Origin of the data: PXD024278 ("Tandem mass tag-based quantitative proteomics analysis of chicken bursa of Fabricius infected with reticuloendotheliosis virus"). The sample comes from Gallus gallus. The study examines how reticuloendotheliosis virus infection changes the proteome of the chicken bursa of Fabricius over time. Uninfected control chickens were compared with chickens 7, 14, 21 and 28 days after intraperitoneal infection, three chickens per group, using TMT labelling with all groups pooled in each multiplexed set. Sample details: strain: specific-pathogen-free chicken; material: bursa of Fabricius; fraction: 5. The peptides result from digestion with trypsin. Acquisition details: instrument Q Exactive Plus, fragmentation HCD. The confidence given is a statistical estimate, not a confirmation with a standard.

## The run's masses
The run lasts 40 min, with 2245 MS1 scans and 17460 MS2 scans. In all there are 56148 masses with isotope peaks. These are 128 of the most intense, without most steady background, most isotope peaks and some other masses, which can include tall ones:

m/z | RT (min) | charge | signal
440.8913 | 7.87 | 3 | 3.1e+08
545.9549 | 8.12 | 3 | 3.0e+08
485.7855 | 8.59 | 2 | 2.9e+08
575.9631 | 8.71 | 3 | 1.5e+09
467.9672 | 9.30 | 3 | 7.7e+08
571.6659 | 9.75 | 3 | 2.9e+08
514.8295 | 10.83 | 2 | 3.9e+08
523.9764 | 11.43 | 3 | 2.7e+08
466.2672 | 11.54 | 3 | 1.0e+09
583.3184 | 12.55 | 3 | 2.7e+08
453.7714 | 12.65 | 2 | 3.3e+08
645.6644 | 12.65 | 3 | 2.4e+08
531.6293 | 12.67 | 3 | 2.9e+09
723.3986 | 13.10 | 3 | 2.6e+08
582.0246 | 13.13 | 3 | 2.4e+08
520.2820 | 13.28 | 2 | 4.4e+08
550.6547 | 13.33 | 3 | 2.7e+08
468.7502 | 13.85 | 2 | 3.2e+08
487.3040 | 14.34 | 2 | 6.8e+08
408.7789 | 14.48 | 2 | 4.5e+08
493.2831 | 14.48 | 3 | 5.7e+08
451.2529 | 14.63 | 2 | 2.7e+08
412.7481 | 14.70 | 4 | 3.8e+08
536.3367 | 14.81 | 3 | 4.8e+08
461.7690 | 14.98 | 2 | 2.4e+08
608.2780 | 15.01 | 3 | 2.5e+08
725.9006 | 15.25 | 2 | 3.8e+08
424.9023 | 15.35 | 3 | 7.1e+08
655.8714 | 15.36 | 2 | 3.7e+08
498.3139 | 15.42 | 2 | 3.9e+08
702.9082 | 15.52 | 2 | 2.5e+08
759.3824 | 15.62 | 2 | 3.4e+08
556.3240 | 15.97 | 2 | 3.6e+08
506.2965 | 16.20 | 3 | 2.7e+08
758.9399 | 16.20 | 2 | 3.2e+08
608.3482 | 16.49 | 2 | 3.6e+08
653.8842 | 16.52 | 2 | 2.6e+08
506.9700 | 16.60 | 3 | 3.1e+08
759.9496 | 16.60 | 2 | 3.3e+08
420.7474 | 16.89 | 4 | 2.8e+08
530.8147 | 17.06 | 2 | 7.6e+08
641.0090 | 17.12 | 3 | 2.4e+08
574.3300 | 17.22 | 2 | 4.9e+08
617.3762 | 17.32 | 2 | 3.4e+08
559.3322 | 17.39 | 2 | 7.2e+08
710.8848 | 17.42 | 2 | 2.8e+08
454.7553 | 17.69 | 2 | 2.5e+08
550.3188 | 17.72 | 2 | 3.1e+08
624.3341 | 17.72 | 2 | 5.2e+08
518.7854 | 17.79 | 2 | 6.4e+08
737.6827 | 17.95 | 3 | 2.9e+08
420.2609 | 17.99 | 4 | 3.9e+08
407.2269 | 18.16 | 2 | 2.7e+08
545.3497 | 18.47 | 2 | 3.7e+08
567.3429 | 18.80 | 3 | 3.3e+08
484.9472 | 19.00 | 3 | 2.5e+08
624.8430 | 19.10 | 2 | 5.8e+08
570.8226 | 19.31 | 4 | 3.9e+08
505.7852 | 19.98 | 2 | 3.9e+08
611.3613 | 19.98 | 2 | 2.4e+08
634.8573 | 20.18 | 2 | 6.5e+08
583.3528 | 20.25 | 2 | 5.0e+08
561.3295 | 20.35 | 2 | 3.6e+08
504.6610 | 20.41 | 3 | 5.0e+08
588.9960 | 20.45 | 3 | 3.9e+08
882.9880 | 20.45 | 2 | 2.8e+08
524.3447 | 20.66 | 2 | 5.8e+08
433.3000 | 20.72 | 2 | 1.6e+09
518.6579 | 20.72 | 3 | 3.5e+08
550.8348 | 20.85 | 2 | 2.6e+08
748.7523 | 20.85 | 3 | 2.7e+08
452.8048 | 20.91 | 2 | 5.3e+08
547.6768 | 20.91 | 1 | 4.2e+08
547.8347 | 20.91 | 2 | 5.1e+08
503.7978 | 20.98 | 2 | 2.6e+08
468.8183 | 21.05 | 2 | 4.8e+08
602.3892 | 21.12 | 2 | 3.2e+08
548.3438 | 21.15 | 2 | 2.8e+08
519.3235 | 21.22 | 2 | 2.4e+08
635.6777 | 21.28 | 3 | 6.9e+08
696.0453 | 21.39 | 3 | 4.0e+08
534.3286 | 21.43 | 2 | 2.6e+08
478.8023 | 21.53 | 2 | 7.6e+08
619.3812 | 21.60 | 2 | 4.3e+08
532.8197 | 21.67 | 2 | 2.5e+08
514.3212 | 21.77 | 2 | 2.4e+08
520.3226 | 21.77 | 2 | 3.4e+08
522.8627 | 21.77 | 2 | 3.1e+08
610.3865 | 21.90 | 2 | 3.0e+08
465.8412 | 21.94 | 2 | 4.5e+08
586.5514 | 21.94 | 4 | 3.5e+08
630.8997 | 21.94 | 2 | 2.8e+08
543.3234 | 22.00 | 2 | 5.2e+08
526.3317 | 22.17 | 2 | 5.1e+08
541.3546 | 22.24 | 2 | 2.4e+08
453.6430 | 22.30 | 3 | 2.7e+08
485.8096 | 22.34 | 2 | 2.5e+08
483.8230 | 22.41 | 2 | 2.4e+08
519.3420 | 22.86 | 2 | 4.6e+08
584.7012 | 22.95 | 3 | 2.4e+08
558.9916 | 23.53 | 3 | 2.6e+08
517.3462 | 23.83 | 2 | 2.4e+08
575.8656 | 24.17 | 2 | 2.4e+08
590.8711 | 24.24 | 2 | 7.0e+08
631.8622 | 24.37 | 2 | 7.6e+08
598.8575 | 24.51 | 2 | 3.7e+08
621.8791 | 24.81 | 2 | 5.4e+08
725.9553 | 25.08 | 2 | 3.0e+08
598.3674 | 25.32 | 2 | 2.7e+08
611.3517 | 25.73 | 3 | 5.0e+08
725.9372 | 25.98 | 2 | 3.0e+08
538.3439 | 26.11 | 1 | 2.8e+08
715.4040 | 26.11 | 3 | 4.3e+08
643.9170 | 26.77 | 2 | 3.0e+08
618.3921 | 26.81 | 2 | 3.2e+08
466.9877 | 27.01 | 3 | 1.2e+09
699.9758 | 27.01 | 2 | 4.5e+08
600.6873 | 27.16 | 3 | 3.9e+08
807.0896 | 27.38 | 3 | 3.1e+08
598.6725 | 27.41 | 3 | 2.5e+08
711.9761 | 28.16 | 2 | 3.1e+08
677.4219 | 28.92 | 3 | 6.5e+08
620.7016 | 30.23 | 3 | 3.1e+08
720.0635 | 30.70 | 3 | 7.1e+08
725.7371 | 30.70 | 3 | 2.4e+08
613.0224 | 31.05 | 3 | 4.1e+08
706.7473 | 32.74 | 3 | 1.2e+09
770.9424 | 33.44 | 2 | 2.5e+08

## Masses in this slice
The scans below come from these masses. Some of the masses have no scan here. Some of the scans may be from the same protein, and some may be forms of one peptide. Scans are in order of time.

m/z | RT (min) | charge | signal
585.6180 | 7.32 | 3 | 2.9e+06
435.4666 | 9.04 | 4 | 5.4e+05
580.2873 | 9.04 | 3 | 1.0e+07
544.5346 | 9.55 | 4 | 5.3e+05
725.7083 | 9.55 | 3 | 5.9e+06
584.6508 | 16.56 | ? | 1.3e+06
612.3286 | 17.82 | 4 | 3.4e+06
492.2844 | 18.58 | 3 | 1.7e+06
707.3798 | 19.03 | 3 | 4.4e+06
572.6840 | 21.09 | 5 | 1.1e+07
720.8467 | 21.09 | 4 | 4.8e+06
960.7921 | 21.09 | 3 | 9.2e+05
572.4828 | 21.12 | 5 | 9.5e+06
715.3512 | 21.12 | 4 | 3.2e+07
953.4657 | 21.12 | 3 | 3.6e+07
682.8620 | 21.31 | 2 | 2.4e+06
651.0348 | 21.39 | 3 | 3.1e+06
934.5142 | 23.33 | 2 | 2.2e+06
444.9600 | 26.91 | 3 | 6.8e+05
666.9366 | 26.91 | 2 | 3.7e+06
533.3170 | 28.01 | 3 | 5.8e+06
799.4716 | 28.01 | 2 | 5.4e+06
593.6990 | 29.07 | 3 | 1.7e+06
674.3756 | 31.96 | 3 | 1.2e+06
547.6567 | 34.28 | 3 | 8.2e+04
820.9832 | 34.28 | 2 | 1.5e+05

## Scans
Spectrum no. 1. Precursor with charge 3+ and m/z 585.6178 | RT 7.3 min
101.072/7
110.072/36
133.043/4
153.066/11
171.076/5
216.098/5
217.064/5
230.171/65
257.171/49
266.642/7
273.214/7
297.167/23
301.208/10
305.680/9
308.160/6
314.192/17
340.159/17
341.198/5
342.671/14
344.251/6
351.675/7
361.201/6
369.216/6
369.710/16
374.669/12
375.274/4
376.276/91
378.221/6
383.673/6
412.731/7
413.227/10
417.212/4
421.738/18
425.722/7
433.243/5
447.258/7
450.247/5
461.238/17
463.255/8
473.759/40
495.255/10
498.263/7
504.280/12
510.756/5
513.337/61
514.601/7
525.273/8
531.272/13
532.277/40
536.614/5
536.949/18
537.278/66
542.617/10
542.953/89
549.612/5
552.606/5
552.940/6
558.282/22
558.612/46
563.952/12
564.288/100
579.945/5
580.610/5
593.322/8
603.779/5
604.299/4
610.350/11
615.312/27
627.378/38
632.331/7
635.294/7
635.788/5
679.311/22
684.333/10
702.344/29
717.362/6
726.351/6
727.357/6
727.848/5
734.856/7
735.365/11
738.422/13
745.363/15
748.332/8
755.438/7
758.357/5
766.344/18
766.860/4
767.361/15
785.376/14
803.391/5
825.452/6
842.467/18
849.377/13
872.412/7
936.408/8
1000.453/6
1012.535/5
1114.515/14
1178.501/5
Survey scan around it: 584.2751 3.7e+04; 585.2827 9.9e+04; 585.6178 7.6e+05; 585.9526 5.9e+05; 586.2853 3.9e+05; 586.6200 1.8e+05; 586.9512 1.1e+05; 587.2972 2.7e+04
Ions assigned:
| m/z | ion |
|---|---|
| 376.276 | y1 |
| 513.337 | y2 |
| 257.171 | y2++ |
| 627.378 | y3 |
| 314.192 | y3++ |
| 755.438 | y4 |
| 378.221 | y4++ |
| 842.467 | y5 |
| 421.738 | y5++ |
| 495.255 | y6++ |
| 301.208 | b1 |
| 461.238 | b2 |
| 532.277 | b3 |
| 679.311 | b4 |
| 766.344 | b5 |
| 610.350 | y3-NH3 |
| 305.680 | y3-NH3++ |
| 369.710 | y4-NH3++ |
| 412.731 | y5-H2O++ |
| 413.227 | y5-NH3++ |
| 463.255 | y6-CH4SO++ |
| 1012.535 | y7-CH4SO |
| 603.779 | y8-NH3++ |
| 615.312 | b4-CH4SO |
| 702.344 | b5-CH4SO |
| 748.332 | b5-H2O |
| 849.377 | b6-CH4SO |
| 936.408 | b7-CH4SO |
| 273.214 | a1 |
| 433.243 | a2 |
| 504.280 | a3 |
| 564.288 | precursor-CH4SO+++ |
| 579.945 | precursor-NH3+++ |
| 101.072 | immonium Q |
| 110.072 | immonium H |
| 133.043 | immonium C(cam) |
| 230.171 | cleaved tag |
Possible sequences:
1. [TMT6plex]-AC[Carbamidomethyl]AM[Oxidation]SM[Oxidation]SQNHK[TMT6plex] - 0.99

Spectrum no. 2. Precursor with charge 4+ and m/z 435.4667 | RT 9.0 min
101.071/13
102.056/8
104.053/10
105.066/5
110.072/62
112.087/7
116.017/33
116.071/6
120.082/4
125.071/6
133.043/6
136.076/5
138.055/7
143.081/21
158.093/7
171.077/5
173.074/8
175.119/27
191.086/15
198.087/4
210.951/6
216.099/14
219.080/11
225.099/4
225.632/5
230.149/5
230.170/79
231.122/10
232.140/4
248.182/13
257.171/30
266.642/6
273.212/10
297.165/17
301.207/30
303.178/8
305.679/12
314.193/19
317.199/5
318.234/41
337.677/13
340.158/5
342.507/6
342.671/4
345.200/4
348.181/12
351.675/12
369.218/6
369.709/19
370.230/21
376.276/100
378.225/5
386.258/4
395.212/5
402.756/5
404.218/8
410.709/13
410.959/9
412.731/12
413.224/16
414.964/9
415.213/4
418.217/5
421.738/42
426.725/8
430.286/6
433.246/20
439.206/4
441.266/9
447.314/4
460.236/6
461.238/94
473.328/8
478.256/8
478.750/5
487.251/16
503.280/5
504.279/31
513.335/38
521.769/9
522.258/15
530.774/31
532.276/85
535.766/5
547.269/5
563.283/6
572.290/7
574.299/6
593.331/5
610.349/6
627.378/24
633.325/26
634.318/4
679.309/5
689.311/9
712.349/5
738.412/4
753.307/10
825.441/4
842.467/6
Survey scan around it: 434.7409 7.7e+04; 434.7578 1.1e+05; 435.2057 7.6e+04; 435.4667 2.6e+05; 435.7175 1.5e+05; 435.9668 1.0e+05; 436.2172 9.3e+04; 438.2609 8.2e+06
Compared with scan 1, the neutral mass is about 15.99 Da lighter. Shared peaks include that scan's y1, y2, y2++, y3, y3++, y4++, y5 and y5++.
Ions assigned:
| m/z | ion |
|---|---|
| 376.276 | y1 |
| 513.335 | y2 |
| 257.171 | y2++ |
| 627.378 | y3 |
| 314.193 | y3++ |
| 378.225 | y4++ |
| 842.467 | y5 |
| 421.738 | y5++ |
| 530.774 | y7++ |
| 301.207 | b1 |
| 461.238 | b2 |
| 532.276 | b3 |
| 679.309 | b4 |
| 610.349 | y3-NH3 |
| 305.679 | y3-NH3++ |
| 738.412 | y4-NH3 |
| 369.709 | y4-NH3++ |
| 825.441 | y5-NH3 |
| 412.731 | y5-H2O++ |
| 413.224 | y5-NH3++ |
| 478.256 | y6-H2O++ |
| 478.750 | y6-NH3++ |
| 521.769 | y7-H2O++ |
| 522.258 | y7-NH3++ |
| 273.212 | a1 |
| 433.246 | a2 |
| 504.279 | a3 |
| 191.086 | int. AM[Oxidation]-CO |
| 198.087 | int. SQ-H2O |
| 216.099 | int. SQ |
| 219.080 | int. AM[Oxidation] |
| 101.071 | immonium Q |
| 104.053 | immonium M |
| 110.072 | immonium H |
| 133.043 | immonium C(cam) |
| 230.170 | cleaved tag |
Possible sequences:
1. [TMT6plex]-AC[Carbamidomethyl]AM[Oxidation]SMSQNHK[TMT6plex] - 0.99

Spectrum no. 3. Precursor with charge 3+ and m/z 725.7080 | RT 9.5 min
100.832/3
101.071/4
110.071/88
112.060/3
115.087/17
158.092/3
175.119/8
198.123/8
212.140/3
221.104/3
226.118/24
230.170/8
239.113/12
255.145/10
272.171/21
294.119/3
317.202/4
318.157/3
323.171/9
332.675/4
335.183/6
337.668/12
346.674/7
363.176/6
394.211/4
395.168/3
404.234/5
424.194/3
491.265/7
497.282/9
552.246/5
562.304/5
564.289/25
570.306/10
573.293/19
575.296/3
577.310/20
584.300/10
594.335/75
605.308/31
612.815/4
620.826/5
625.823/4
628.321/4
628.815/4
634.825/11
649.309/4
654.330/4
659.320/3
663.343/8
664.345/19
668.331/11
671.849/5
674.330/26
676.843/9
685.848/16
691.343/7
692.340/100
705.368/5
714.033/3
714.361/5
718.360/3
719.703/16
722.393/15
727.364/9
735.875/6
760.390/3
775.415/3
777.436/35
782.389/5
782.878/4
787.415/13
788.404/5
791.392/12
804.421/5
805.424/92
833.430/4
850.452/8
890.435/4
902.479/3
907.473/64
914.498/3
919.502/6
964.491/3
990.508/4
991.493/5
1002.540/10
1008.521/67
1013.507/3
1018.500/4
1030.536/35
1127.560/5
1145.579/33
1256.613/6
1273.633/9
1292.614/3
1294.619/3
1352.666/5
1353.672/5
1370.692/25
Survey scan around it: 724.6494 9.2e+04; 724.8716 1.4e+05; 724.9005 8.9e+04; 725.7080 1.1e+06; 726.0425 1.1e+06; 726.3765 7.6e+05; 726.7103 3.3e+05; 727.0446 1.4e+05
Ions assigned:
| m/z | ion |
|---|---|
| 175.119 | y1 |
| 272.171 | y2 |
| 497.282 | y4 |
| 594.335 | y5 |
| 722.393 | y6 |
| 850.452 | y7 |
| 907.473 | y8 |
| 1008.521 | y9 |
| 1145.579 | y10 |
| 573.293 | y10++ |
| 1273.633 | y11 |
| 1370.692 | y12 |
| 685.848 | y12++ |
| 317.202 | b1 |
| 404.234 | b2 |
| 491.265 | b3 |
| 605.308 | b4 |
| 692.340 | b5 |
| 805.424 | b6 |
| 902.479 | b7 |
| 1030.536 | b8 |
| 584.300 | b9++ |
| 634.825 | b10++ |
| 727.364 | b12++ |
| 791.392 | b13++ |
| 158.092 | y1-NH3 |
| 255.145 | y2-NH3 |
| 577.310 | y5-NH3 |
| 705.368 | y6-NH3 |
| 833.430 | y7-NH3 |
| 990.508 | y9-H2O |
| 991.493 | y9-NH3 |
| 1127.560 | y10-H2O |
| 564.289 | y10-H2O++ |
| 1256.613 | y11-NH3 |
| 628.321 | y11-H2O++ |
| 628.815 | y11-NH3++ |
| 1353.672 | y12-NH3 |
| 676.843 | y12-H2O++ |
| 674.330 | b5-H2O |
| 787.415 | b6-H2O |
| 788.404 | b6-NH3 |
| 1013.507 | b8-NH3 |
| 575.296 | b9-H2O++ |
| 625.823 | b10-H2O++ |
| 654.330 | b11-H2O++ |
| 718.360 | b12-H2O++ |
| 782.389 | b13-H2O++ |
| 782.878 | b13-NH3++ |
| 664.345 | a5 |
| 1002.540 | a8 |
| 719.703 | precursor-H2O+++ |
| 198.123 | int. PQ-CO |
| 221.104 | int. HT-H2O |
| 226.118 | int. PQ |
| 239.113 | int. HT |
| 323.171 | int. QPP |
| 363.176 | int. PQH |
| 424.194 | int. QHTG |
| 649.309 | int. PQHTGQ |
| 101.071 | immonium Q |
| 110.071 | immonium H |
| 230.170 | cleaved tag |
Possible sequences:
1. [TMT6plex]-SSSNSLPQHTGQQPPQPR - 0.99

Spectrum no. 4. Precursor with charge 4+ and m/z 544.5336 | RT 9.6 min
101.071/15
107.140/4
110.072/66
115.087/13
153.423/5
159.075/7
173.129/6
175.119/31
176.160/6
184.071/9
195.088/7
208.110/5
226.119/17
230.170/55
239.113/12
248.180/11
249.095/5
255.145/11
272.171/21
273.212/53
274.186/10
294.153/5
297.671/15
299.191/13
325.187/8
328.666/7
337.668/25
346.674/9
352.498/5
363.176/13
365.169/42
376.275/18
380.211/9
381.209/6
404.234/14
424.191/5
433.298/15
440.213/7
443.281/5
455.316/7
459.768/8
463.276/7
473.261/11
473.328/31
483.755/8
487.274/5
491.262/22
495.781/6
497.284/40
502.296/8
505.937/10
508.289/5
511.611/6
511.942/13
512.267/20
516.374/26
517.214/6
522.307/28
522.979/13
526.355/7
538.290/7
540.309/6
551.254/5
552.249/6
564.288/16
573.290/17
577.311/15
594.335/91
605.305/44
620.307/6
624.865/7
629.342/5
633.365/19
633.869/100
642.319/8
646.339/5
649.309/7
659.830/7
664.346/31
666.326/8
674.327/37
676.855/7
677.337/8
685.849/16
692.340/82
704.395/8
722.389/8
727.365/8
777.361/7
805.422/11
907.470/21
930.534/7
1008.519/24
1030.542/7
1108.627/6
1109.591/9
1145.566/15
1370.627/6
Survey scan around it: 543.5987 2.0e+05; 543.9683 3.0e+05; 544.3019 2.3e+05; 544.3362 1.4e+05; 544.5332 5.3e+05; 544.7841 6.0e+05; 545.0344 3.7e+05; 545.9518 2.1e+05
The same neutral mass as scan 3, at another charge and at about the same time. Shared peaks include scan 3's y4, y5, y6, y8, y9, y10, y10++ and y12++.
Ions assigned:
| m/z | ion |
|---|---|
| 175.119 | y1 |
| 272.171 | y2 |
| 497.284 | y4 |
| 594.335 | y5 |
| 297.671 | y5++ |
| 722.389 | y6 |
| 907.470 | y8 |
| 1008.519 | y9 |
| 1145.566 | y10 |
| 573.290 | y10++ |
| 685.849 | y12++ |
| 620.307 | y17+++ |
| 404.234 | b2 |
| 491.262 | b3 |
| 605.305 | b4 |
| 692.340 | b5 |
| 805.422 | b6 |
| 1030.542 | b8 |
| 727.365 | b12++ |
| 255.145 | y2-NH3 |
| 577.311 | y5-NH3 |
| 564.288 | y10-H2O++ |
| 677.337 | y12-NH3++ |
| 473.261 | b3-H2O |
| 674.327 | b5-H2O |
| 463.276 | a3 |
| 664.346 | a5 |
| 159.075 | int. TG |
| 226.119 | int. PQ |
| 239.113 | int. HT |
| 363.176 | int. PQH |
| 424.191 | int. QHTG |
| 101.071 | immonium Q |
| 110.072 | immonium H |
| 230.170 | cleaved tag |
Possible sequences:
1. [TMT6plex]-SSSNSLPQHTGQQPPQPR - 0.99

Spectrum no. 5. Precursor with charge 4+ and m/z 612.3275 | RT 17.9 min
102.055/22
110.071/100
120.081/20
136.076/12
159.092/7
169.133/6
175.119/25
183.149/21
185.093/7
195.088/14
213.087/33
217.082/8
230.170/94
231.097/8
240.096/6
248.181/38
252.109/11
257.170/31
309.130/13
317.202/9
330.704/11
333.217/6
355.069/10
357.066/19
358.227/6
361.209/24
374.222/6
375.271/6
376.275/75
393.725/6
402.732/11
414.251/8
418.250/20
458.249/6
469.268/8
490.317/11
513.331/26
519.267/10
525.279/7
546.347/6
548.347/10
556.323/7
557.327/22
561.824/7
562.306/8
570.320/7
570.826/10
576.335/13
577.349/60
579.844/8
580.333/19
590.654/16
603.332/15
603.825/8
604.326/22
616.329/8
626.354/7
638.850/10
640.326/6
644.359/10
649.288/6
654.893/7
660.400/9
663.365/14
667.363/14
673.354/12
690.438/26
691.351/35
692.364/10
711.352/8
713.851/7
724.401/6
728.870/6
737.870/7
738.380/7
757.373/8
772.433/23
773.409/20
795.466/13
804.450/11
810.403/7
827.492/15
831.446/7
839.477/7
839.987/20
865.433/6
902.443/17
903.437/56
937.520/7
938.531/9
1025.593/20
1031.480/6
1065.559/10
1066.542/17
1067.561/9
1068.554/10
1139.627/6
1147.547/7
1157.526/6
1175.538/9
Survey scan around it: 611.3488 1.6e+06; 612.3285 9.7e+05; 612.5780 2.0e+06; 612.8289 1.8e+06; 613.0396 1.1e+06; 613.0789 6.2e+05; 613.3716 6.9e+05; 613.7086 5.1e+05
Ions assigned:
| m/z | ion |
|---|---|
| 376.275 | y1 |
| 490.317 | y2 |
| 577.349 | y3 |
| 690.438 | y4 |
| 827.492 | y5 |
| 414.251 | y5++ |
| 1025.593 | y7 |
| 1139.627 | y8 |
| 570.320 | y8++ |
| 638.850 | y9++ |
| 667.363 | y10++ |
| 772.433 | y12++ |
| 1065.559 | y17++ |
| 317.202 | b1 |
| 418.250 | b2 |
| 604.326 | b3 |
| 691.351 | b4 |
| 903.437 | b6 |
| 711.352 | b11++ |
| 810.403 | b13++ |
| 673.354 | b4-H2O |
| 576.335 | a3 |
| 663.365 | a4 |
| 309.130 | int. GHN |
| 519.267 | int. PIGHN |
| 110.071 | immonium H |
| 159.092 | immonium W |
| 230.170 | cleaved tag |
Possible sequences:
1. [TMT6plex]-STWSPDPIGHNPTHLSNK[TMT6plex] - 0.99

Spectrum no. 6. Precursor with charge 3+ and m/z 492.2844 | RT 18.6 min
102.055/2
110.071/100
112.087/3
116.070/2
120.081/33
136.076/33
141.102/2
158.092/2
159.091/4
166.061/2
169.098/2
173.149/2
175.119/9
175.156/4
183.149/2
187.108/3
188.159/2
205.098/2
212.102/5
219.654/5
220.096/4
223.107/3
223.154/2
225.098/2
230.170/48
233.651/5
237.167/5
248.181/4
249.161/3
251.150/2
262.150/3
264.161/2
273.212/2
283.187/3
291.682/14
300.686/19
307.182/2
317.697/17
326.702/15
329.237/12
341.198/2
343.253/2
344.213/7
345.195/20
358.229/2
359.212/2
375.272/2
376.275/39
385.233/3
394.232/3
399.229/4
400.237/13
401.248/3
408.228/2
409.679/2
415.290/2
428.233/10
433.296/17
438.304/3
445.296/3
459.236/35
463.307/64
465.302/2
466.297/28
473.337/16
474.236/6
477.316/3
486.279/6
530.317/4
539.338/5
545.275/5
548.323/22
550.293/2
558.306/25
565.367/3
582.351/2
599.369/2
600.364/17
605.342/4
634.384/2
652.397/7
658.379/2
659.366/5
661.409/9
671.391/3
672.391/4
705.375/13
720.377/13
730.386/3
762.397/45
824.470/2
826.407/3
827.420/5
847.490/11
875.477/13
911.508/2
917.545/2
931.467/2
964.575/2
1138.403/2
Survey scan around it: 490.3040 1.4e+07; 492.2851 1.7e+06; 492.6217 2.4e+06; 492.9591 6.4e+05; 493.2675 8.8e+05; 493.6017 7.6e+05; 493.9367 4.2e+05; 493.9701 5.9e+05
Ions assigned:
| m/z | ion |
|---|---|
| 376.275 | y1 |
| 463.307 | y2 |
| 600.364 | y3 |
| 300.686 | y3++ |
| 917.545 | y6 |
| 344.213 | b1 |
| 459.236 | b2 |
| 558.306 | b3 |
| 705.375 | b4 |
| 762.397 | b5 |
| 875.477 | b6 |
| 550.293 | b8++ |
| 445.296 | y2-H2O |
| 223.154 | y2-H2O++ |
| 582.351 | y3-H2O |
| 291.682 | y3-H2O++ |
| 530.317 | a3 |
| 847.490 | a6 |
| 486.279 | precursor-H2O+++ |
| 205.098 | int. FG |
| 225.098 | int. HS |
| 251.150 | int. LH |
| 110.071 | immonium H |
| 120.081 | immonium F |
| 230.170 | cleaved tag |
Possible sequences:
1. [TMT6plex]-NDVFGLHSK[TMT6plex] - 0.99

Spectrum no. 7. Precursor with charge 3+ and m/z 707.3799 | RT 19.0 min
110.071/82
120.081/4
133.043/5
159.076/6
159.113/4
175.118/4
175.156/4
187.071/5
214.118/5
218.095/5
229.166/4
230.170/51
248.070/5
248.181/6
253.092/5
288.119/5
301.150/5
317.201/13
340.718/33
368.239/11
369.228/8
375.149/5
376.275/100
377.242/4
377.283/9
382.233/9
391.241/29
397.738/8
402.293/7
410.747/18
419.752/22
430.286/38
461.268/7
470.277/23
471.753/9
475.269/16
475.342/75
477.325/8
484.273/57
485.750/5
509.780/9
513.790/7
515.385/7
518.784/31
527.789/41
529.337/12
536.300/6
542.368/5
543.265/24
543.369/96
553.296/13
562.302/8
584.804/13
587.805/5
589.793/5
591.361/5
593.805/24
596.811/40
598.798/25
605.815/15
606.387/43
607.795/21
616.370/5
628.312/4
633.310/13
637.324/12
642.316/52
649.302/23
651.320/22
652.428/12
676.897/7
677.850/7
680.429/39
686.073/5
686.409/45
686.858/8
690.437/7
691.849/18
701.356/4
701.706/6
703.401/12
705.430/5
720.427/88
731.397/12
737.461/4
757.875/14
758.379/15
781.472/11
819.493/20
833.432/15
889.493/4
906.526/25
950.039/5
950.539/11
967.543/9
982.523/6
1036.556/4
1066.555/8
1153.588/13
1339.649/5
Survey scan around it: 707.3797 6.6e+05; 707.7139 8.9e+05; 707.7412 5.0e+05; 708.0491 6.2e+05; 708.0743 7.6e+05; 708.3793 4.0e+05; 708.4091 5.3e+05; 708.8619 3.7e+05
Ions assigned:
| m/z | ion |
|---|---|
| 376.275 | y1 |
| 475.342 | y2 |
| 606.387 | y3 |
| 720.427 | y4 |
| 819.493 | y5 |
| 906.526 | y6 |
| 1066.555 | y7 |
| 1153.588 | y8 |
| 1339.649 | y10 |
| 317.201 | b1 |
| 430.286 | b2 |
| 543.369 | b3 |
| 680.429 | b4 |
| 340.718 | b4++ |
| 781.472 | b5 |
| 391.241 | b5++ |
| 419.752 | b6++ |
| 967.543 | b7 |
| 484.273 | b7++ |
| 527.789 | b8++ |
| 651.320 | b10++ |
| 757.875 | b12++ |
| 703.401 | y4-NH3 |
| 889.493 | y6-NH3 |
| 633.310 | y9-NH3++ |
| 382.233 | b5-H2O++ |
| 410.747 | b6-H2O++ |
| 475.269 | b7-H2O++ |
| 1036.556 | b8-H2O |
| 518.784 | b8-H2O++ |
| 598.798 | b9-H2O++ |
| 642.316 | b10-H2O++ |
| 691.849 | b11-H2O++ |
| 402.293 | a2 |
| 652.428 | a4 |
| 701.706 | precursor-NH3+++ |
| 159.076 | int. TG |
| 187.071 | int. GE |
| 214.118 | int. VN |
| 248.070 | int. SC[Carbamidomethyl] |
| 288.119 | int. TGE |
| 301.150 | int. SVN |
| 375.149 | int. TGES |
| 110.071 | immonium H |
| 133.043 | immonium C(cam) |
| 230.170 | cleaved tag |
| 758.379 | b12++ iso1 |
Possible sequences:
1. [TMT6plex]-SIIHTGESC[Carbamidomethyl]SVNMVK[TMT6plex] - 0.99

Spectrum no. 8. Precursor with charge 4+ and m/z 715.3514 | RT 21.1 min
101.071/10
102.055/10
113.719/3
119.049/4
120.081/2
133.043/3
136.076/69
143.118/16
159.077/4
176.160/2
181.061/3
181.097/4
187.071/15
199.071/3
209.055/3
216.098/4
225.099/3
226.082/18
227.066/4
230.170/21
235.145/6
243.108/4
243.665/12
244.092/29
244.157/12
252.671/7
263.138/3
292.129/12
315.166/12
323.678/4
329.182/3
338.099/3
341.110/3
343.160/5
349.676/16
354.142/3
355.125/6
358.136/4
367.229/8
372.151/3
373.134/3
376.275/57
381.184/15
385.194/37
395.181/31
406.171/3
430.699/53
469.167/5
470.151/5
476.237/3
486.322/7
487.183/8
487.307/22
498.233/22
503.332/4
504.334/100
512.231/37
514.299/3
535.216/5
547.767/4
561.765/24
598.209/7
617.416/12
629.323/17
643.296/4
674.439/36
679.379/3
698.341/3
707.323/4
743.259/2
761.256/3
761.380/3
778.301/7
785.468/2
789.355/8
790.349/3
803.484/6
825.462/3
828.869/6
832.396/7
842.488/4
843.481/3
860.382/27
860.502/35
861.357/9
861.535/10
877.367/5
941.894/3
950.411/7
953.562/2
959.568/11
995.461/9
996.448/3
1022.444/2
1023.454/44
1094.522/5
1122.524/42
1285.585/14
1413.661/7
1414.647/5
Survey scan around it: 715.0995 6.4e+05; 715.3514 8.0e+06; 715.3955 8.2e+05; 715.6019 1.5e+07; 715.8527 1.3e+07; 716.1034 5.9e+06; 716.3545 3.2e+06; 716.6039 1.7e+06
Ions assigned:
| m/z | ion |
|---|---|
| 376.275 | y1 |
| 504.334 | y2 |
| 252.671 | y2++ |
| 617.416 | y3 |
| 674.439 | y4 |
| 803.484 | y5 |
| 860.502 | y6 |
| 959.568 | y7 |
| 367.229 | b1 |
| 514.299 | b2 |
| 629.323 | b3 |
| 315.166 | b3++ |
| 789.355 | b4 |
| 395.181 | b4++ |
| 430.699 | b5++ |
| 1023.454 | b6 |
| 512.231 | b6++ |
| 1122.524 | b7 |
| 561.765 | b7++ |
| 1285.585 | b8 |
| 643.296 | b8++ |
| 707.323 | b9++ |
| 828.869 | b11++ |
| 950.411 | b13++ |
| 486.322 | y2-H2O |
| 487.307 | y2-NH3 |
| 244.157 | y2-NH3++ |
| 785.468 | y5-H2O |
| 842.488 | y6-H2O |
| 843.481 | y6-NH3 |
| 941.894 | b13-NH3++ |
| 995.461 | a6 |
| 1094.522 | a7 |
| 159.077 | int. GE-CO |
| 187.071 | int. GE |
| 216.098 | int. NE-CO |
| 226.082 | int. NE-H2O |
| 235.145 | int. YV-CO |
| 243.108 | int. QN |
| 244.092 | int. NE |
| 263.138 | int. YV |
| 292.129 | int. YQ |
| 343.160 | int. NEV |
| 354.142 | int. QNE-H2O |
| 355.125 | int. ENE-H2O |
| 358.136 | int. NEN |
| 372.151 | int. QNE |
| 373.134 | int. ENE |
| 406.171 | int. YQN |
| 535.216 | int. YQNE |
| 101.071 | immonium Q |
| 102.055 | immonium E |
| 120.081 | immonium F |
| 133.043 | immonium C(cam) |
| 136.076 | immonium Y |
| 230.170 | cleaved tag |
Possible sequences:
1. [TMT6plex]-HFDC[Carbamidomethyl]AYVYQNENEVGEGIQK[TMT6plex] - 0.99

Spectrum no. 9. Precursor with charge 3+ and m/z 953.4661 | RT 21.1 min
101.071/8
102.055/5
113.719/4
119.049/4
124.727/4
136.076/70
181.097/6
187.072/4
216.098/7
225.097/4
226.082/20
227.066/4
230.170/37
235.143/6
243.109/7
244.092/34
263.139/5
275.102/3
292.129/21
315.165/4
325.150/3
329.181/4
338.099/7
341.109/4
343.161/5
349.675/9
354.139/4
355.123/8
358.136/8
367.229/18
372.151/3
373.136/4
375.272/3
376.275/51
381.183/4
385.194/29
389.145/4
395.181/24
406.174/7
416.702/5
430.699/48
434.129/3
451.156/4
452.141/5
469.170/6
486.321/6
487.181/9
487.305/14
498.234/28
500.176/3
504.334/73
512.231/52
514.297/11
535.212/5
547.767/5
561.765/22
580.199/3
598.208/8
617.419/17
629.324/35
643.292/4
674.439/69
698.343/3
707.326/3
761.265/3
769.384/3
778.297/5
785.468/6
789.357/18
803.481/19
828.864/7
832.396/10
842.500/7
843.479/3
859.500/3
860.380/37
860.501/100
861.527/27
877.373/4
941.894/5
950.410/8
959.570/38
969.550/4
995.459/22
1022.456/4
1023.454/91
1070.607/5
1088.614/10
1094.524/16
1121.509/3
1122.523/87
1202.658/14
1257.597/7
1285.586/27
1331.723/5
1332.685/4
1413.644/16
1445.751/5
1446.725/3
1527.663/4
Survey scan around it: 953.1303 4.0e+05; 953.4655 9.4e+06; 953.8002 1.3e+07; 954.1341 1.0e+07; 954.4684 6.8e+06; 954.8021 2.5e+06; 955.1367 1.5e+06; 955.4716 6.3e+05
The same neutral mass as scan 8, in a different charge state and at about the same time. Shared peaks include that scan's b13++, y1, y2, y3, y4, y5, y6 and y7.
Ions assigned:
| m/z | ion |
|---|---|
| 376.275 | y1 |
| 504.334 | y2 |
| 617.419 | y3 |
| 674.439 | y4 |
| 803.481 | y5 |
| 860.501 | y6 |
| 959.570 | y7 |
| 1088.614 | y8 |
| 1202.658 | y9 |
| 1445.751 | y11 |
| 367.229 | b1 |
| 514.297 | b2 |
| 629.324 | b3 |
| 315.165 | b3++ |
| 789.357 | b4 |
| 395.181 | b4++ |
| 430.699 | b5++ |
| 1023.454 | b6 |
| 512.231 | b6++ |
| 1122.523 | b7 |
| 561.765 | b7++ |
| 1285.586 | b8 |
| 643.292 | b8++ |
| 1413.644 | b9 |
| 707.326 | b9++ |
| 828.864 | b11++ |
| 950.410 | b13++ |
| 486.321 | y2-H2O |
| 487.305 | y2-NH3 |
| 785.468 | y5-H2O |
| 842.500 | y6-H2O |
| 843.479 | y6-NH3 |
| 1070.607 | y8-H2O |
| 877.373 | b12-NH3++ |
| 941.894 | b13-NH3++ |
| 995.459 | a6 |
| 1094.524 | a7 |
| 1257.597 | a8 |
| 187.072 | int. GE |
| 216.098 | int. NE-CO |
| 226.082 | int. NE-H2O |
| 235.143 | int. YV-CO |
| 243.109 | int. QN |
| 244.092 | int. NE |
| 263.139 | int. YV |
| 292.129 | int. YQ |
| 325.150 | int. NEV-H2O |
| 343.161 | int. NEV |
| 354.139 | int. QNE-H2O |
| 355.123 | int. ENE-H2O |
| 358.136 | int. NEN |
| 372.151 | int. QNE |
| 373.136 | int. ENE |
| 406.174 | int. YQN |
| 487.181 | int. NENE |
| 535.212 | int. YQNE |
| 101.071 | immonium Q |
| 102.055 | immonium E |
| 136.076 | immonium Y |
| 230.170 | cleaved tag |
Possible sequences:
1. [TMT6plex]-HFDC[Carbamidomethyl]AYVYQNENEVGEGIQK[TMT6plex] - 0.99

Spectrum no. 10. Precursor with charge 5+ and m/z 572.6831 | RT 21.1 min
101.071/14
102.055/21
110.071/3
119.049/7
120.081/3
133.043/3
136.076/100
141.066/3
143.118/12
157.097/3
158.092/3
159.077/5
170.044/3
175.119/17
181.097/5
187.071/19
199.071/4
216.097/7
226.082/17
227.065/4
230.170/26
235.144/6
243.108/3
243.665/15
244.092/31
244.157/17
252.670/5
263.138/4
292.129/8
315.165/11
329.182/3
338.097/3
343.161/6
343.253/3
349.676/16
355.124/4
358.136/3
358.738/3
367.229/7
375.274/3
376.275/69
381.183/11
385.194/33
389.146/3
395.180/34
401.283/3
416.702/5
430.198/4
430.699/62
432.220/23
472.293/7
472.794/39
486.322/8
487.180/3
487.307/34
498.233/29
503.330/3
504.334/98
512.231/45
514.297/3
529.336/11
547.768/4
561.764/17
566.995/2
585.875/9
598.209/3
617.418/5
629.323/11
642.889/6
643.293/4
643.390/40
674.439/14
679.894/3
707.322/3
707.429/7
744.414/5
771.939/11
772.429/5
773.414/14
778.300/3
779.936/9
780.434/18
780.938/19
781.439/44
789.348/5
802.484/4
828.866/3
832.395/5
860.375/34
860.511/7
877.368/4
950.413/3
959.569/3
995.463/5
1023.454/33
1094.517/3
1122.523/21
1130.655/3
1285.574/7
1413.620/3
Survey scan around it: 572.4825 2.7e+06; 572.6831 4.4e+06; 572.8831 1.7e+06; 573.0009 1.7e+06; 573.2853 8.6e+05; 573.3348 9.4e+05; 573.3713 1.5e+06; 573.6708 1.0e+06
Ions assigned:
| m/z | ion |
|---|---|
| 376.275 | y1 |
| 504.334 | y2 |
| 252.670 | y2++ |
| 617.418 | y3 |
| 674.439 | y4 |
| 860.511 | y6 |
| 959.569 | y7 |
| 367.229 | b1 |
| 514.297 | b2 |
| 629.323 | b3 |
| 315.165 | b3++ |
| 789.348 | b4 |
| 395.180 | b4++ |
| 430.699 | b5++ |
| 1023.454 | b6 |
| 512.231 | b6++ |
| 1122.523 | b7 |
| 561.764 | b7++ |
| 1285.574 | b8 |
| 643.293 | b8++ |
| 707.322 | b9++ |
| 828.866 | b11++ |
| 950.413 | b13++ |
| 486.322 | y2-H2O |
| 487.307 | y2-NH3 |
| 244.157 | y2-NH3++ |
| 877.368 | b12-NH3++ |
| 995.463 | a6 |
| 157.097 | int. VG |
| 159.077 | int. GE-CO |
| 187.071 | int. GE |
| 216.097 | int. NE-CO |
| 226.082 | int. NE-H2O |
| 235.144 | int. YV-CO |
| 243.108 | int. QN |
| 244.092 | int. NE |
| 263.138 | int. YV |
| 292.129 | int. YQ |
| 343.161 | int. NEV |
| 358.136 | int. NEN |
| 487.180 | int. NENE |
| 101.071 | immonium Q |
| 102.055 | immonium E |
| 110.071 | immonium H |
| 120.081 | immonium F |
| 133.043 | immonium C(cam) |
| 136.076 | immonium Y |
| 230.170 | cleaved tag |
Possible sequences:
1. [TMT6plex]-HFDC[Carbamidomethyl]AYVYQNENEVGEGIQK[TMT6plex] picked at isotope +1 - 0.99

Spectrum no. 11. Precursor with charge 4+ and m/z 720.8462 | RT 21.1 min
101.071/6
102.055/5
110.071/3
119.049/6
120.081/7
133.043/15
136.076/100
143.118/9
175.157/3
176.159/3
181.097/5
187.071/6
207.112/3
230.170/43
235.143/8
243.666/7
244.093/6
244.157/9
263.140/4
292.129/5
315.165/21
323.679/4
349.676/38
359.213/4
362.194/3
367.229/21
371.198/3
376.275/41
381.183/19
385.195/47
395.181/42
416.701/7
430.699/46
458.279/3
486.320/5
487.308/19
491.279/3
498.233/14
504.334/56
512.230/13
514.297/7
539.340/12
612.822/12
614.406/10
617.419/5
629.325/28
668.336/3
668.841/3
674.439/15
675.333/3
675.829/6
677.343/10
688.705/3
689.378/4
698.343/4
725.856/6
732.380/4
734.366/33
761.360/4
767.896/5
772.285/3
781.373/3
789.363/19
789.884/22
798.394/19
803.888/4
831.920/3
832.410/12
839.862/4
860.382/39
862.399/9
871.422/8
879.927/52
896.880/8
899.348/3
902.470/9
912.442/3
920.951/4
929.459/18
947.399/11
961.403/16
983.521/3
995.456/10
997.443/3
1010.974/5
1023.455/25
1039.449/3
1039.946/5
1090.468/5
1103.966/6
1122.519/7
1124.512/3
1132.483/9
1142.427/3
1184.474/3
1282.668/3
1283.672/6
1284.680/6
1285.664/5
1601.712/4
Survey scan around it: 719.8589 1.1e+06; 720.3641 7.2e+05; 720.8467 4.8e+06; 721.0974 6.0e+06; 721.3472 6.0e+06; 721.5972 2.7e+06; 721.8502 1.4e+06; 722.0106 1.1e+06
Compared with scan 8, the neutral mass is about 21.98 Da heavier. Recurring here: that scan's b5++, b6, b6++, b7, y1, y2, y3 and y4. Shifted by that mass, divided by the ion's charge: that scan's b11++ to 839.862, b13++ to 961.403.
Ions assigned:
| m/z | ion |
|---|---|
| 376.275 | y1 |
| 504.334 | y2 |
| 617.419 | y3 |
| 674.439 | y4 |
| 677.343 | y10++ |
| 734.366 | y11++ |
| 798.394 | y12++ |
| 879.927 | y13++ |
| 929.459 | y14++ |
| 367.229 | b1 |
| 514.297 | b2 |
| 629.325 | b3 |
| 315.165 | b3++ |
| 395.181 | b4++ |
| 430.699 | b5++ |
| 1023.455 | b6 |
| 512.230 | b6++ |
| 1122.519 | b7 |
| 839.862 | b11++ |
| 896.880 | b12++ |
| 961.403 | b13++ |
| 1039.449 | b15++ |
| 1103.966 | b16++ |
| 1132.483 | b17++ |
| 486.320 | y2-H2O |
| 487.308 | y2-NH3 |
| 244.157 | y2-NH3++ |
| 668.336 | y10-H2O++ |
| 725.856 | y11-NH3++ |
| 789.884 | y12-NH3++ |
| 920.951 | y14-NH3++ |
| 995.456 | a6 |
| 187.071 | int. GE |
| 235.143 | int. YV-CO |
| 244.093 | int. NE |
| 263.140 | int. YV |
| 292.129 | int. YQ |
| 101.071 | immonium Q |
| 102.055 | immonium E |
| 110.071 | immonium H |
| 120.081 | immonium F |
| 133.043 | immonium C(cam) |
| 136.076 | immonium Y |
| 230.170 | cleaved tag |
| 668.841 | y10-H2O++ iso1 |
| 1039.946 | b15++ iso1 |
Possible sequences:
1. [TMT6plex]-HFDC[Carbamidomethyl]AYVYQNENEVGEGIQK[TMT6plex] with a sodium ion in place of a proton (+21.982 Da) (unlocalised) - 0.90

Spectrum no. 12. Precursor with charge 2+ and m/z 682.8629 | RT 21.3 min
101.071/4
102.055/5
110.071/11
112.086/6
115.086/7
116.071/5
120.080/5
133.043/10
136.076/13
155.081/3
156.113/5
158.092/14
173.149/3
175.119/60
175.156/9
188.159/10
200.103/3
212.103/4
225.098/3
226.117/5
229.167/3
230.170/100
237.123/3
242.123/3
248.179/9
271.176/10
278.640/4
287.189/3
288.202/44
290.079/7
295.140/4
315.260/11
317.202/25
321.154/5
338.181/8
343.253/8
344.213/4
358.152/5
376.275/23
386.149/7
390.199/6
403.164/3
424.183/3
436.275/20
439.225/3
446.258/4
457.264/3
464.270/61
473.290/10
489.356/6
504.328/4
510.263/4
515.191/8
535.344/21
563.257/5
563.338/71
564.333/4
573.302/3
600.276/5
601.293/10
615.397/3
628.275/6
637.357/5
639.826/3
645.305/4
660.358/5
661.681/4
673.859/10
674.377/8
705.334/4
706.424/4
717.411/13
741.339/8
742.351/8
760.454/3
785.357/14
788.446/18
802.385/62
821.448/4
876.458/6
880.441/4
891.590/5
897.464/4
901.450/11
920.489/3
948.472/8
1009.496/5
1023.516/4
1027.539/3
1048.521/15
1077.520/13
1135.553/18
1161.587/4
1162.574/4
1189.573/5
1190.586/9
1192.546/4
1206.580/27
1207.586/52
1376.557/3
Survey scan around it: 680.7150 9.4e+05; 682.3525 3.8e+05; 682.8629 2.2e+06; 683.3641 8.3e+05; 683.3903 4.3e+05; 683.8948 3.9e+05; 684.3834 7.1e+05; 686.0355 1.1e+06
Ions assigned:
| m/z | ion |
|---|---|
| 175.119 | y1 |
| 288.202 | y2 |
| 705.334 | y6 |
| 802.385 | y7 |
| 901.450 | y8 |
| 1048.521 | y9 |
| 317.202 | b1 |
| 464.270 | b2 |
| 563.338 | b3 |
| 717.411 | b5 |
| 788.446 | b6 |
| 948.472 | b7 |
| 1077.520 | b8 |
| 158.092 | y1-NH3 |
| 271.176 | y2-NH3 |
| 785.357 | y7-NH3 |
| 446.258 | b2-H2O |
| 436.275 | a2 |
| 535.344 | a3 |
| 760.454 | a6 |
| 920.489 | a7 |
| 673.859 | precursor-H2O++ |
| 155.081 | int. PG |
| 226.117 | int. PGA |
| 290.079 | int. C[Carbamidomethyl]E |
| 386.149 | int. PGAC[Carbamidomethyl] |
| 403.164 | int. C[Carbamidomethyl]EL |
| 515.191 | int. PGAC[Carbamidomethyl]E |
| 628.275 | int. PGAC[Carbamidomethyl]EL |
| 102.055 | immonium E |
| 112.086 | immonium R-NH3 |
| 120.080 | immonium F |
| 133.043 | immonium C(cam) |
| 230.170 | cleaved tag |
Possible sequences:
1. [TMT6plex]-SFVPGAC[Carbamidomethyl]ELR - 0.99

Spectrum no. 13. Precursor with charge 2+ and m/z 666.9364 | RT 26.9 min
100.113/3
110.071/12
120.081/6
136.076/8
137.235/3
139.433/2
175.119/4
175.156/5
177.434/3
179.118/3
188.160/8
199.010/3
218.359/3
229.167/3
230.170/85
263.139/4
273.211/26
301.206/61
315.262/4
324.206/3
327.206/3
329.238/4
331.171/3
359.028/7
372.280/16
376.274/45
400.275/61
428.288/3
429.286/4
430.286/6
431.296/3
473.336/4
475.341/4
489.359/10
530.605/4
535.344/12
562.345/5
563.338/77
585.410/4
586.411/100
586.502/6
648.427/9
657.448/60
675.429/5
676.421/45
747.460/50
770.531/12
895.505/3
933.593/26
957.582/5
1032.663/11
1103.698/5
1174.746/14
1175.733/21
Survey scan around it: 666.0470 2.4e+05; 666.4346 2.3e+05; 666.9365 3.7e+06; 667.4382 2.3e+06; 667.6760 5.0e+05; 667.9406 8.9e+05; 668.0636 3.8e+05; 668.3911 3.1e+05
Ions assigned:
| m/z | ion |
|---|---|
| 376.274 | y1 |
| 489.359 | y2 |
| 586.411 | y3 |
| 657.448 | y4 |
| 770.531 | y5 |
| 933.593 | y6 |
| 1032.663 | y7 |
| 301.206 | b1 |
| 400.275 | b2 |
| 563.338 | b3 |
| 676.421 | b4 |
| 747.460 | b5 |
| 273.211 | a1 |
| 372.280 | a2 |
| 535.344 | a3 |
| 648.427 | a4 |
| 263.139 | int. VY |
| 136.076 | immonium Y |
| 230.170 | cleaved tag |
Possible sequences:
1. [TMT6plex]-AVYIAPLK[TMT6plex] - 0.99

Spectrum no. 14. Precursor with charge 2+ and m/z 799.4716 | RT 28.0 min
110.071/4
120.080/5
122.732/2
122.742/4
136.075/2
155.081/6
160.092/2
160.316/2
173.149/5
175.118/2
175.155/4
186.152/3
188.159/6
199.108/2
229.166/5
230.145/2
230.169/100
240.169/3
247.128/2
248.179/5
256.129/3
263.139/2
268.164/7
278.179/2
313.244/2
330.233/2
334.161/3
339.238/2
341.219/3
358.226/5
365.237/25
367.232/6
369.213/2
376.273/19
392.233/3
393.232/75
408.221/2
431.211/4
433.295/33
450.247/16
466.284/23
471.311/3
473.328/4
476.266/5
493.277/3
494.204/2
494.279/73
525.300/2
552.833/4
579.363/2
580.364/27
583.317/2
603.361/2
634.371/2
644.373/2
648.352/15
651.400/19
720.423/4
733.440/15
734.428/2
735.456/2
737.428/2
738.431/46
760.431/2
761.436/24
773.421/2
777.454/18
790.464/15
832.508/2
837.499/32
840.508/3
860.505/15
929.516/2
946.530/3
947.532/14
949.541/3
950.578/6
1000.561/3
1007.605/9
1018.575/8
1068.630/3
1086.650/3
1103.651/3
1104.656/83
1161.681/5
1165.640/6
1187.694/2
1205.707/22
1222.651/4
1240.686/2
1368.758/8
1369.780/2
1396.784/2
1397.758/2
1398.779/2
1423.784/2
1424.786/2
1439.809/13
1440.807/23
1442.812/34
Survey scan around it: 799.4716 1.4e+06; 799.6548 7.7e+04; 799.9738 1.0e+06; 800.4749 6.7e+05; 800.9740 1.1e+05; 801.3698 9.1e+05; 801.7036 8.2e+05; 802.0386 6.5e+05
Ions assigned:
| m/z | ion |
|---|---|
| 376.273 | y1 |
| 433.295 | y2 |
| 580.364 | y3 |
| 651.400 | y4 |
| 738.431 | y5 |
| 837.499 | y6 |
| 950.578 | y7 |
| 1007.605 | y8 |
| 1104.656 | y9 |
| 552.833 | y9++ |
| 1205.707 | y10 |
| 603.361 | y10++ |
| 393.232 | b1 |
| 494.279 | b2 |
| 648.352 | b4 |
| 761.436 | b5 |
| 860.505 | b6 |
| 947.532 | b7 |
| 1018.575 | b8 |
| 1165.640 | b9 |
| 1222.651 | b10 |
| 634.371 | y4-NH3 |
| 720.423 | y5-H2O |
| 1086.650 | y9-H2O |
| 1187.694 | y10-H2O |
| 476.266 | b2-H2O |
| 1000.561 | b8-H2O |
| 365.237 | a1 |
| 466.284 | a2 |
| 733.440 | a5 |
| 832.508 | a6 |
| 790.464 | precursor-H2O++ |
| 155.081 | int. PG |
| 199.108 | int. TP |
| 256.129 | int. TPG |
| 268.164 | int. PGI |
| 367.232 | int. PGIV |
| 369.213 | int. TPGI |
| 525.300 | int. PGIVSA |
| 120.080 | immonium F |
| 136.075 | immonium Y |
| 230.169 | cleaved tag |
Possible sequences:
1. [TMT6plex]-YTPGIVSAFGK[TMT6plex] - 0.99

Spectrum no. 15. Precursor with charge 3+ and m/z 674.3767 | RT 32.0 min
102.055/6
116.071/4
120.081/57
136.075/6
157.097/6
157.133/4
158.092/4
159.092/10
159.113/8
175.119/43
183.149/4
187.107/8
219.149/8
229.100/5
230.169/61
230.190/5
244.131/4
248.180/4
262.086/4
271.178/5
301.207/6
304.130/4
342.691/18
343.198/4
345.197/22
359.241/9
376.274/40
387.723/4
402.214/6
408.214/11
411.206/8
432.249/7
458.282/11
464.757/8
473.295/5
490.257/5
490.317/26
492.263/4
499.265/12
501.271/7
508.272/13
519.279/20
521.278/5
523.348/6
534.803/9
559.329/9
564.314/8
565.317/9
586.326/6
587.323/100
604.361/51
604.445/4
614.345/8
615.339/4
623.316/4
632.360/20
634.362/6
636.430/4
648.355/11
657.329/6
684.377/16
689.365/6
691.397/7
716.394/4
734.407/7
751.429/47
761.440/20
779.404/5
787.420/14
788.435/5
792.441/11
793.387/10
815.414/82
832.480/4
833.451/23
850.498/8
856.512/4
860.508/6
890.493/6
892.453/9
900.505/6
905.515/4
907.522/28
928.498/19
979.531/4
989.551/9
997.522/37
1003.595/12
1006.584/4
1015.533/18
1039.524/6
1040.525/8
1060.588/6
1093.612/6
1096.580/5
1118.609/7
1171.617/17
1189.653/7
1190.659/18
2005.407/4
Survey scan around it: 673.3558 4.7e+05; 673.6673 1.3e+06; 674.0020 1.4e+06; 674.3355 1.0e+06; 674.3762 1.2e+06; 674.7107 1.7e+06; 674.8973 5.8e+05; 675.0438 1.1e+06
Ions assigned:
| m/z | ion |
|---|---|
| 376.274 | y1 |
| 490.317 | y2 |
| 604.361 | y3 |
| 751.429 | y4 |
| 850.498 | y5 |
| 907.522 | y6 |
| 1006.584 | y7 |
| 1093.612 | y8 |
| 345.197 | b1 |
| 458.282 | b2 |
| 587.323 | b3 |
| 684.377 | b4 |
| 815.414 | b5 |
| 928.498 | b6 |
| 1015.533 | b7 |
| 1171.617 | b9 |
| 473.295 | y2-NH3 |
| 734.407 | y4-NH3 |
| 890.493 | y6-NH3 |
| 989.551 | y7-NH3 |
| 997.522 | b7-H2O |
| 1096.580 | b8-H2O |
| 559.329 | a3 |
| 787.420 | a5 |
| 900.505 | a6 |
| 157.097 | int. VG |
| 159.113 | int. SV-CO |
| 187.107 | int. SV |
| 229.100 | int. PM |
| 244.131 | int. SVG |
| 343.198 | int. SVGV |
| 102.055 | immonium E |
| 120.081 | immonium F |
| 230.169 | cleaved tag |
Possible sequences:
1. [TMT6plex]-DLEPMLSVGVFNNK[TMT6plex] - 0.99
Likely interfering peptide: [TMT6plex]-AMSIM[Oxidation]NSFVNDIFER, 3+, precursor 673.67. Ions: y1 175.119, b2 432.249, b3 519.279, y4 564.314, b4 632.360, y6 793.387, y7 892.453, y8 1039.524

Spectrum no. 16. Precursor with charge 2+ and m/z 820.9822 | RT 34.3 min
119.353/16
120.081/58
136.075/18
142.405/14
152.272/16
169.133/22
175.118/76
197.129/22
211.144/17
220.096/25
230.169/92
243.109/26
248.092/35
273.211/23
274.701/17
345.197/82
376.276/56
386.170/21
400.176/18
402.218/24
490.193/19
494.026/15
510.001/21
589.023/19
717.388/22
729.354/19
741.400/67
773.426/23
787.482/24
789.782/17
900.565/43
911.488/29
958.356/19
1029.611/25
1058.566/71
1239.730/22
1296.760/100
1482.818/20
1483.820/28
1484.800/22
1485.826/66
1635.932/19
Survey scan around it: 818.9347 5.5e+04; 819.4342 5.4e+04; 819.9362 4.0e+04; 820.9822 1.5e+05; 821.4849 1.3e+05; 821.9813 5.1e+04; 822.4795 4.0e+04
Ions assigned:
| m/z | ion |
|---|---|
| 175.118 | y1 |
| 787.482 | y7 |
| 900.565 | y8 |
| 1029.611 | y9 |
| 1239.730 | y11 |
| 1296.760 | y12 |
| 345.197 | b1 |
| 402.218 | b2 |
| 741.400 | b5 |
| 911.488 | b7 |
| 1058.566 | b8 |
| 169.133 | int. PV-CO |
| 197.129 | int. PV |
| 211.144 | int. PL |
| 120.081 | immonium F |
| 230.169 | cleaved tag |
Possible sequences:
1. [TMT6plex]-DGPLEIGFPVLVR - 0.99

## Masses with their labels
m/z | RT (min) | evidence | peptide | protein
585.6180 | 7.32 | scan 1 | [TMT6plex]-AC[Carbamidomethyl]AM[Oxidation]SM[Oxidation]SQNHK[TMT6plex] | AKR1B1
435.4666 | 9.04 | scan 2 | [TMT6plex]-AC[Carbamidomethyl]AM[Oxidation]SMSQNHK[TMT6plex] | AKR1B1
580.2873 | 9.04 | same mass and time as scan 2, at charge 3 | [TMT6plex]-AC[Carbamidomethyl]AM[Oxidation]SMSQNHK[TMT6plex] | AKR1B1
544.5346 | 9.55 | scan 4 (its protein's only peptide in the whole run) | [TMT6plex]-SSSNSLPQHTGQQPPQPR | PDPK1 (rests on one peptide)
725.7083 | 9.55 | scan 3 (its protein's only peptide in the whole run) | [TMT6plex]-SSSNSLPQHTGQQPPQPR | PDPK1 (rests on one peptide)
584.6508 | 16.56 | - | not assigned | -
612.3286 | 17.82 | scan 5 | [TMT6plex]-STWSPDPIGHNPTHLSNK[TMT6plex] | Trinucleotide repeat containing adaptor 6B (A0A8V0YHR3)
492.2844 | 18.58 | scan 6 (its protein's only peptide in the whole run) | [TMT6plex]-NDVFGLHSK[TMT6plex] | NUFIP1 (rests on one peptide)
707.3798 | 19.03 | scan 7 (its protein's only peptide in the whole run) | [TMT6plex]-SIIHTGESC[Carbamidomethyl]SVNMVK[TMT6plex] | GNL3 (rests on one peptide)
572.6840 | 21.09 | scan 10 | [TMT6plex]-HFDC[Carbamidomethyl]AYVYQNENEVGEGIQK[TMT6plex] picked at isotope +1 | AKR1B1
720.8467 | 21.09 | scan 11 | [TMT6plex]-HFDC[Carbamidomethyl]AYVYQNENEVGEGIQK[TMT6plex] with a sodium ion in place of a proton (+21.982 Da); the site is not settled | AKR1B1
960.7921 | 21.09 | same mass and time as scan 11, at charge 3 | [TMT6plex]-HFDC[Carbamidomethyl]AYVYQNENEVGEGIQK[TMT6plex] and a sodium ion in place of a proton (+21.982 Da), position not fixed by the fragments | AKR1B1
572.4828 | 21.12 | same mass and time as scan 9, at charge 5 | [TMT6plex]-HFDC[Carbamidomethyl]AYVYQNENEVGEGIQK[TMT6plex] | AKR1B1
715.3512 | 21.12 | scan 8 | [TMT6plex]-HFDC[Carbamidomethyl]AYVYQNENEVGEGIQK[TMT6plex] | AKR1B1
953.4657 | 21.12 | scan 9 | [TMT6plex]-HFDC[Carbamidomethyl]AYVYQNENEVGEGIQK[TMT6plex] | AKR1B1
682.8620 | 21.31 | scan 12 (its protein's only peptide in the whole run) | [TMT6plex]-SFVPGAC[Carbamidomethyl]ELR | AP4M1 (rests on one peptide)
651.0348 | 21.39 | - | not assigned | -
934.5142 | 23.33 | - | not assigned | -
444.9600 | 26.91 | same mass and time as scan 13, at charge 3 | [TMT6plex]-AVYIAPLK[TMT6plex] | ascc3
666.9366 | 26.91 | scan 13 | [TMT6plex]-AVYIAPLK[TMT6plex] | ascc3
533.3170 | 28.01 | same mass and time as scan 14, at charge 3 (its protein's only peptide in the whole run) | [TMT6plex]-YTPGIVSAFGK[TMT6plex] | ATP5O (rests on one peptide)
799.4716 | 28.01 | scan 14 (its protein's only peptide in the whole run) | [TMT6plex]-YTPGIVSAFGK[TMT6plex] | ATP5O (rests on one peptide)
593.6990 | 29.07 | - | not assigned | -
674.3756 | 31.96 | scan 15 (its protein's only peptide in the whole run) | [TMT6plex]-DLEPMLSVGVFNNK[TMT6plex] | TOR1B (rests on one peptide)
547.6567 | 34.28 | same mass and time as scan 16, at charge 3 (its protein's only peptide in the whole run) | [TMT6plex]-DGPLEIGFPVLVR | PRKCQ (rests on one peptide)
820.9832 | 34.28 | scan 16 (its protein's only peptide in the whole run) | [TMT6plex]-DGPLEIGFPVLVR | PRKCQ (rests on one peptide)

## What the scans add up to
- Scans 1, 2, 8, 9, 10 and 11: 2 peptides of aldose reductase (AKR1B1, A0A8V0YJV4). These scans cover residues 168-187 and 424-434 of its 442 residues.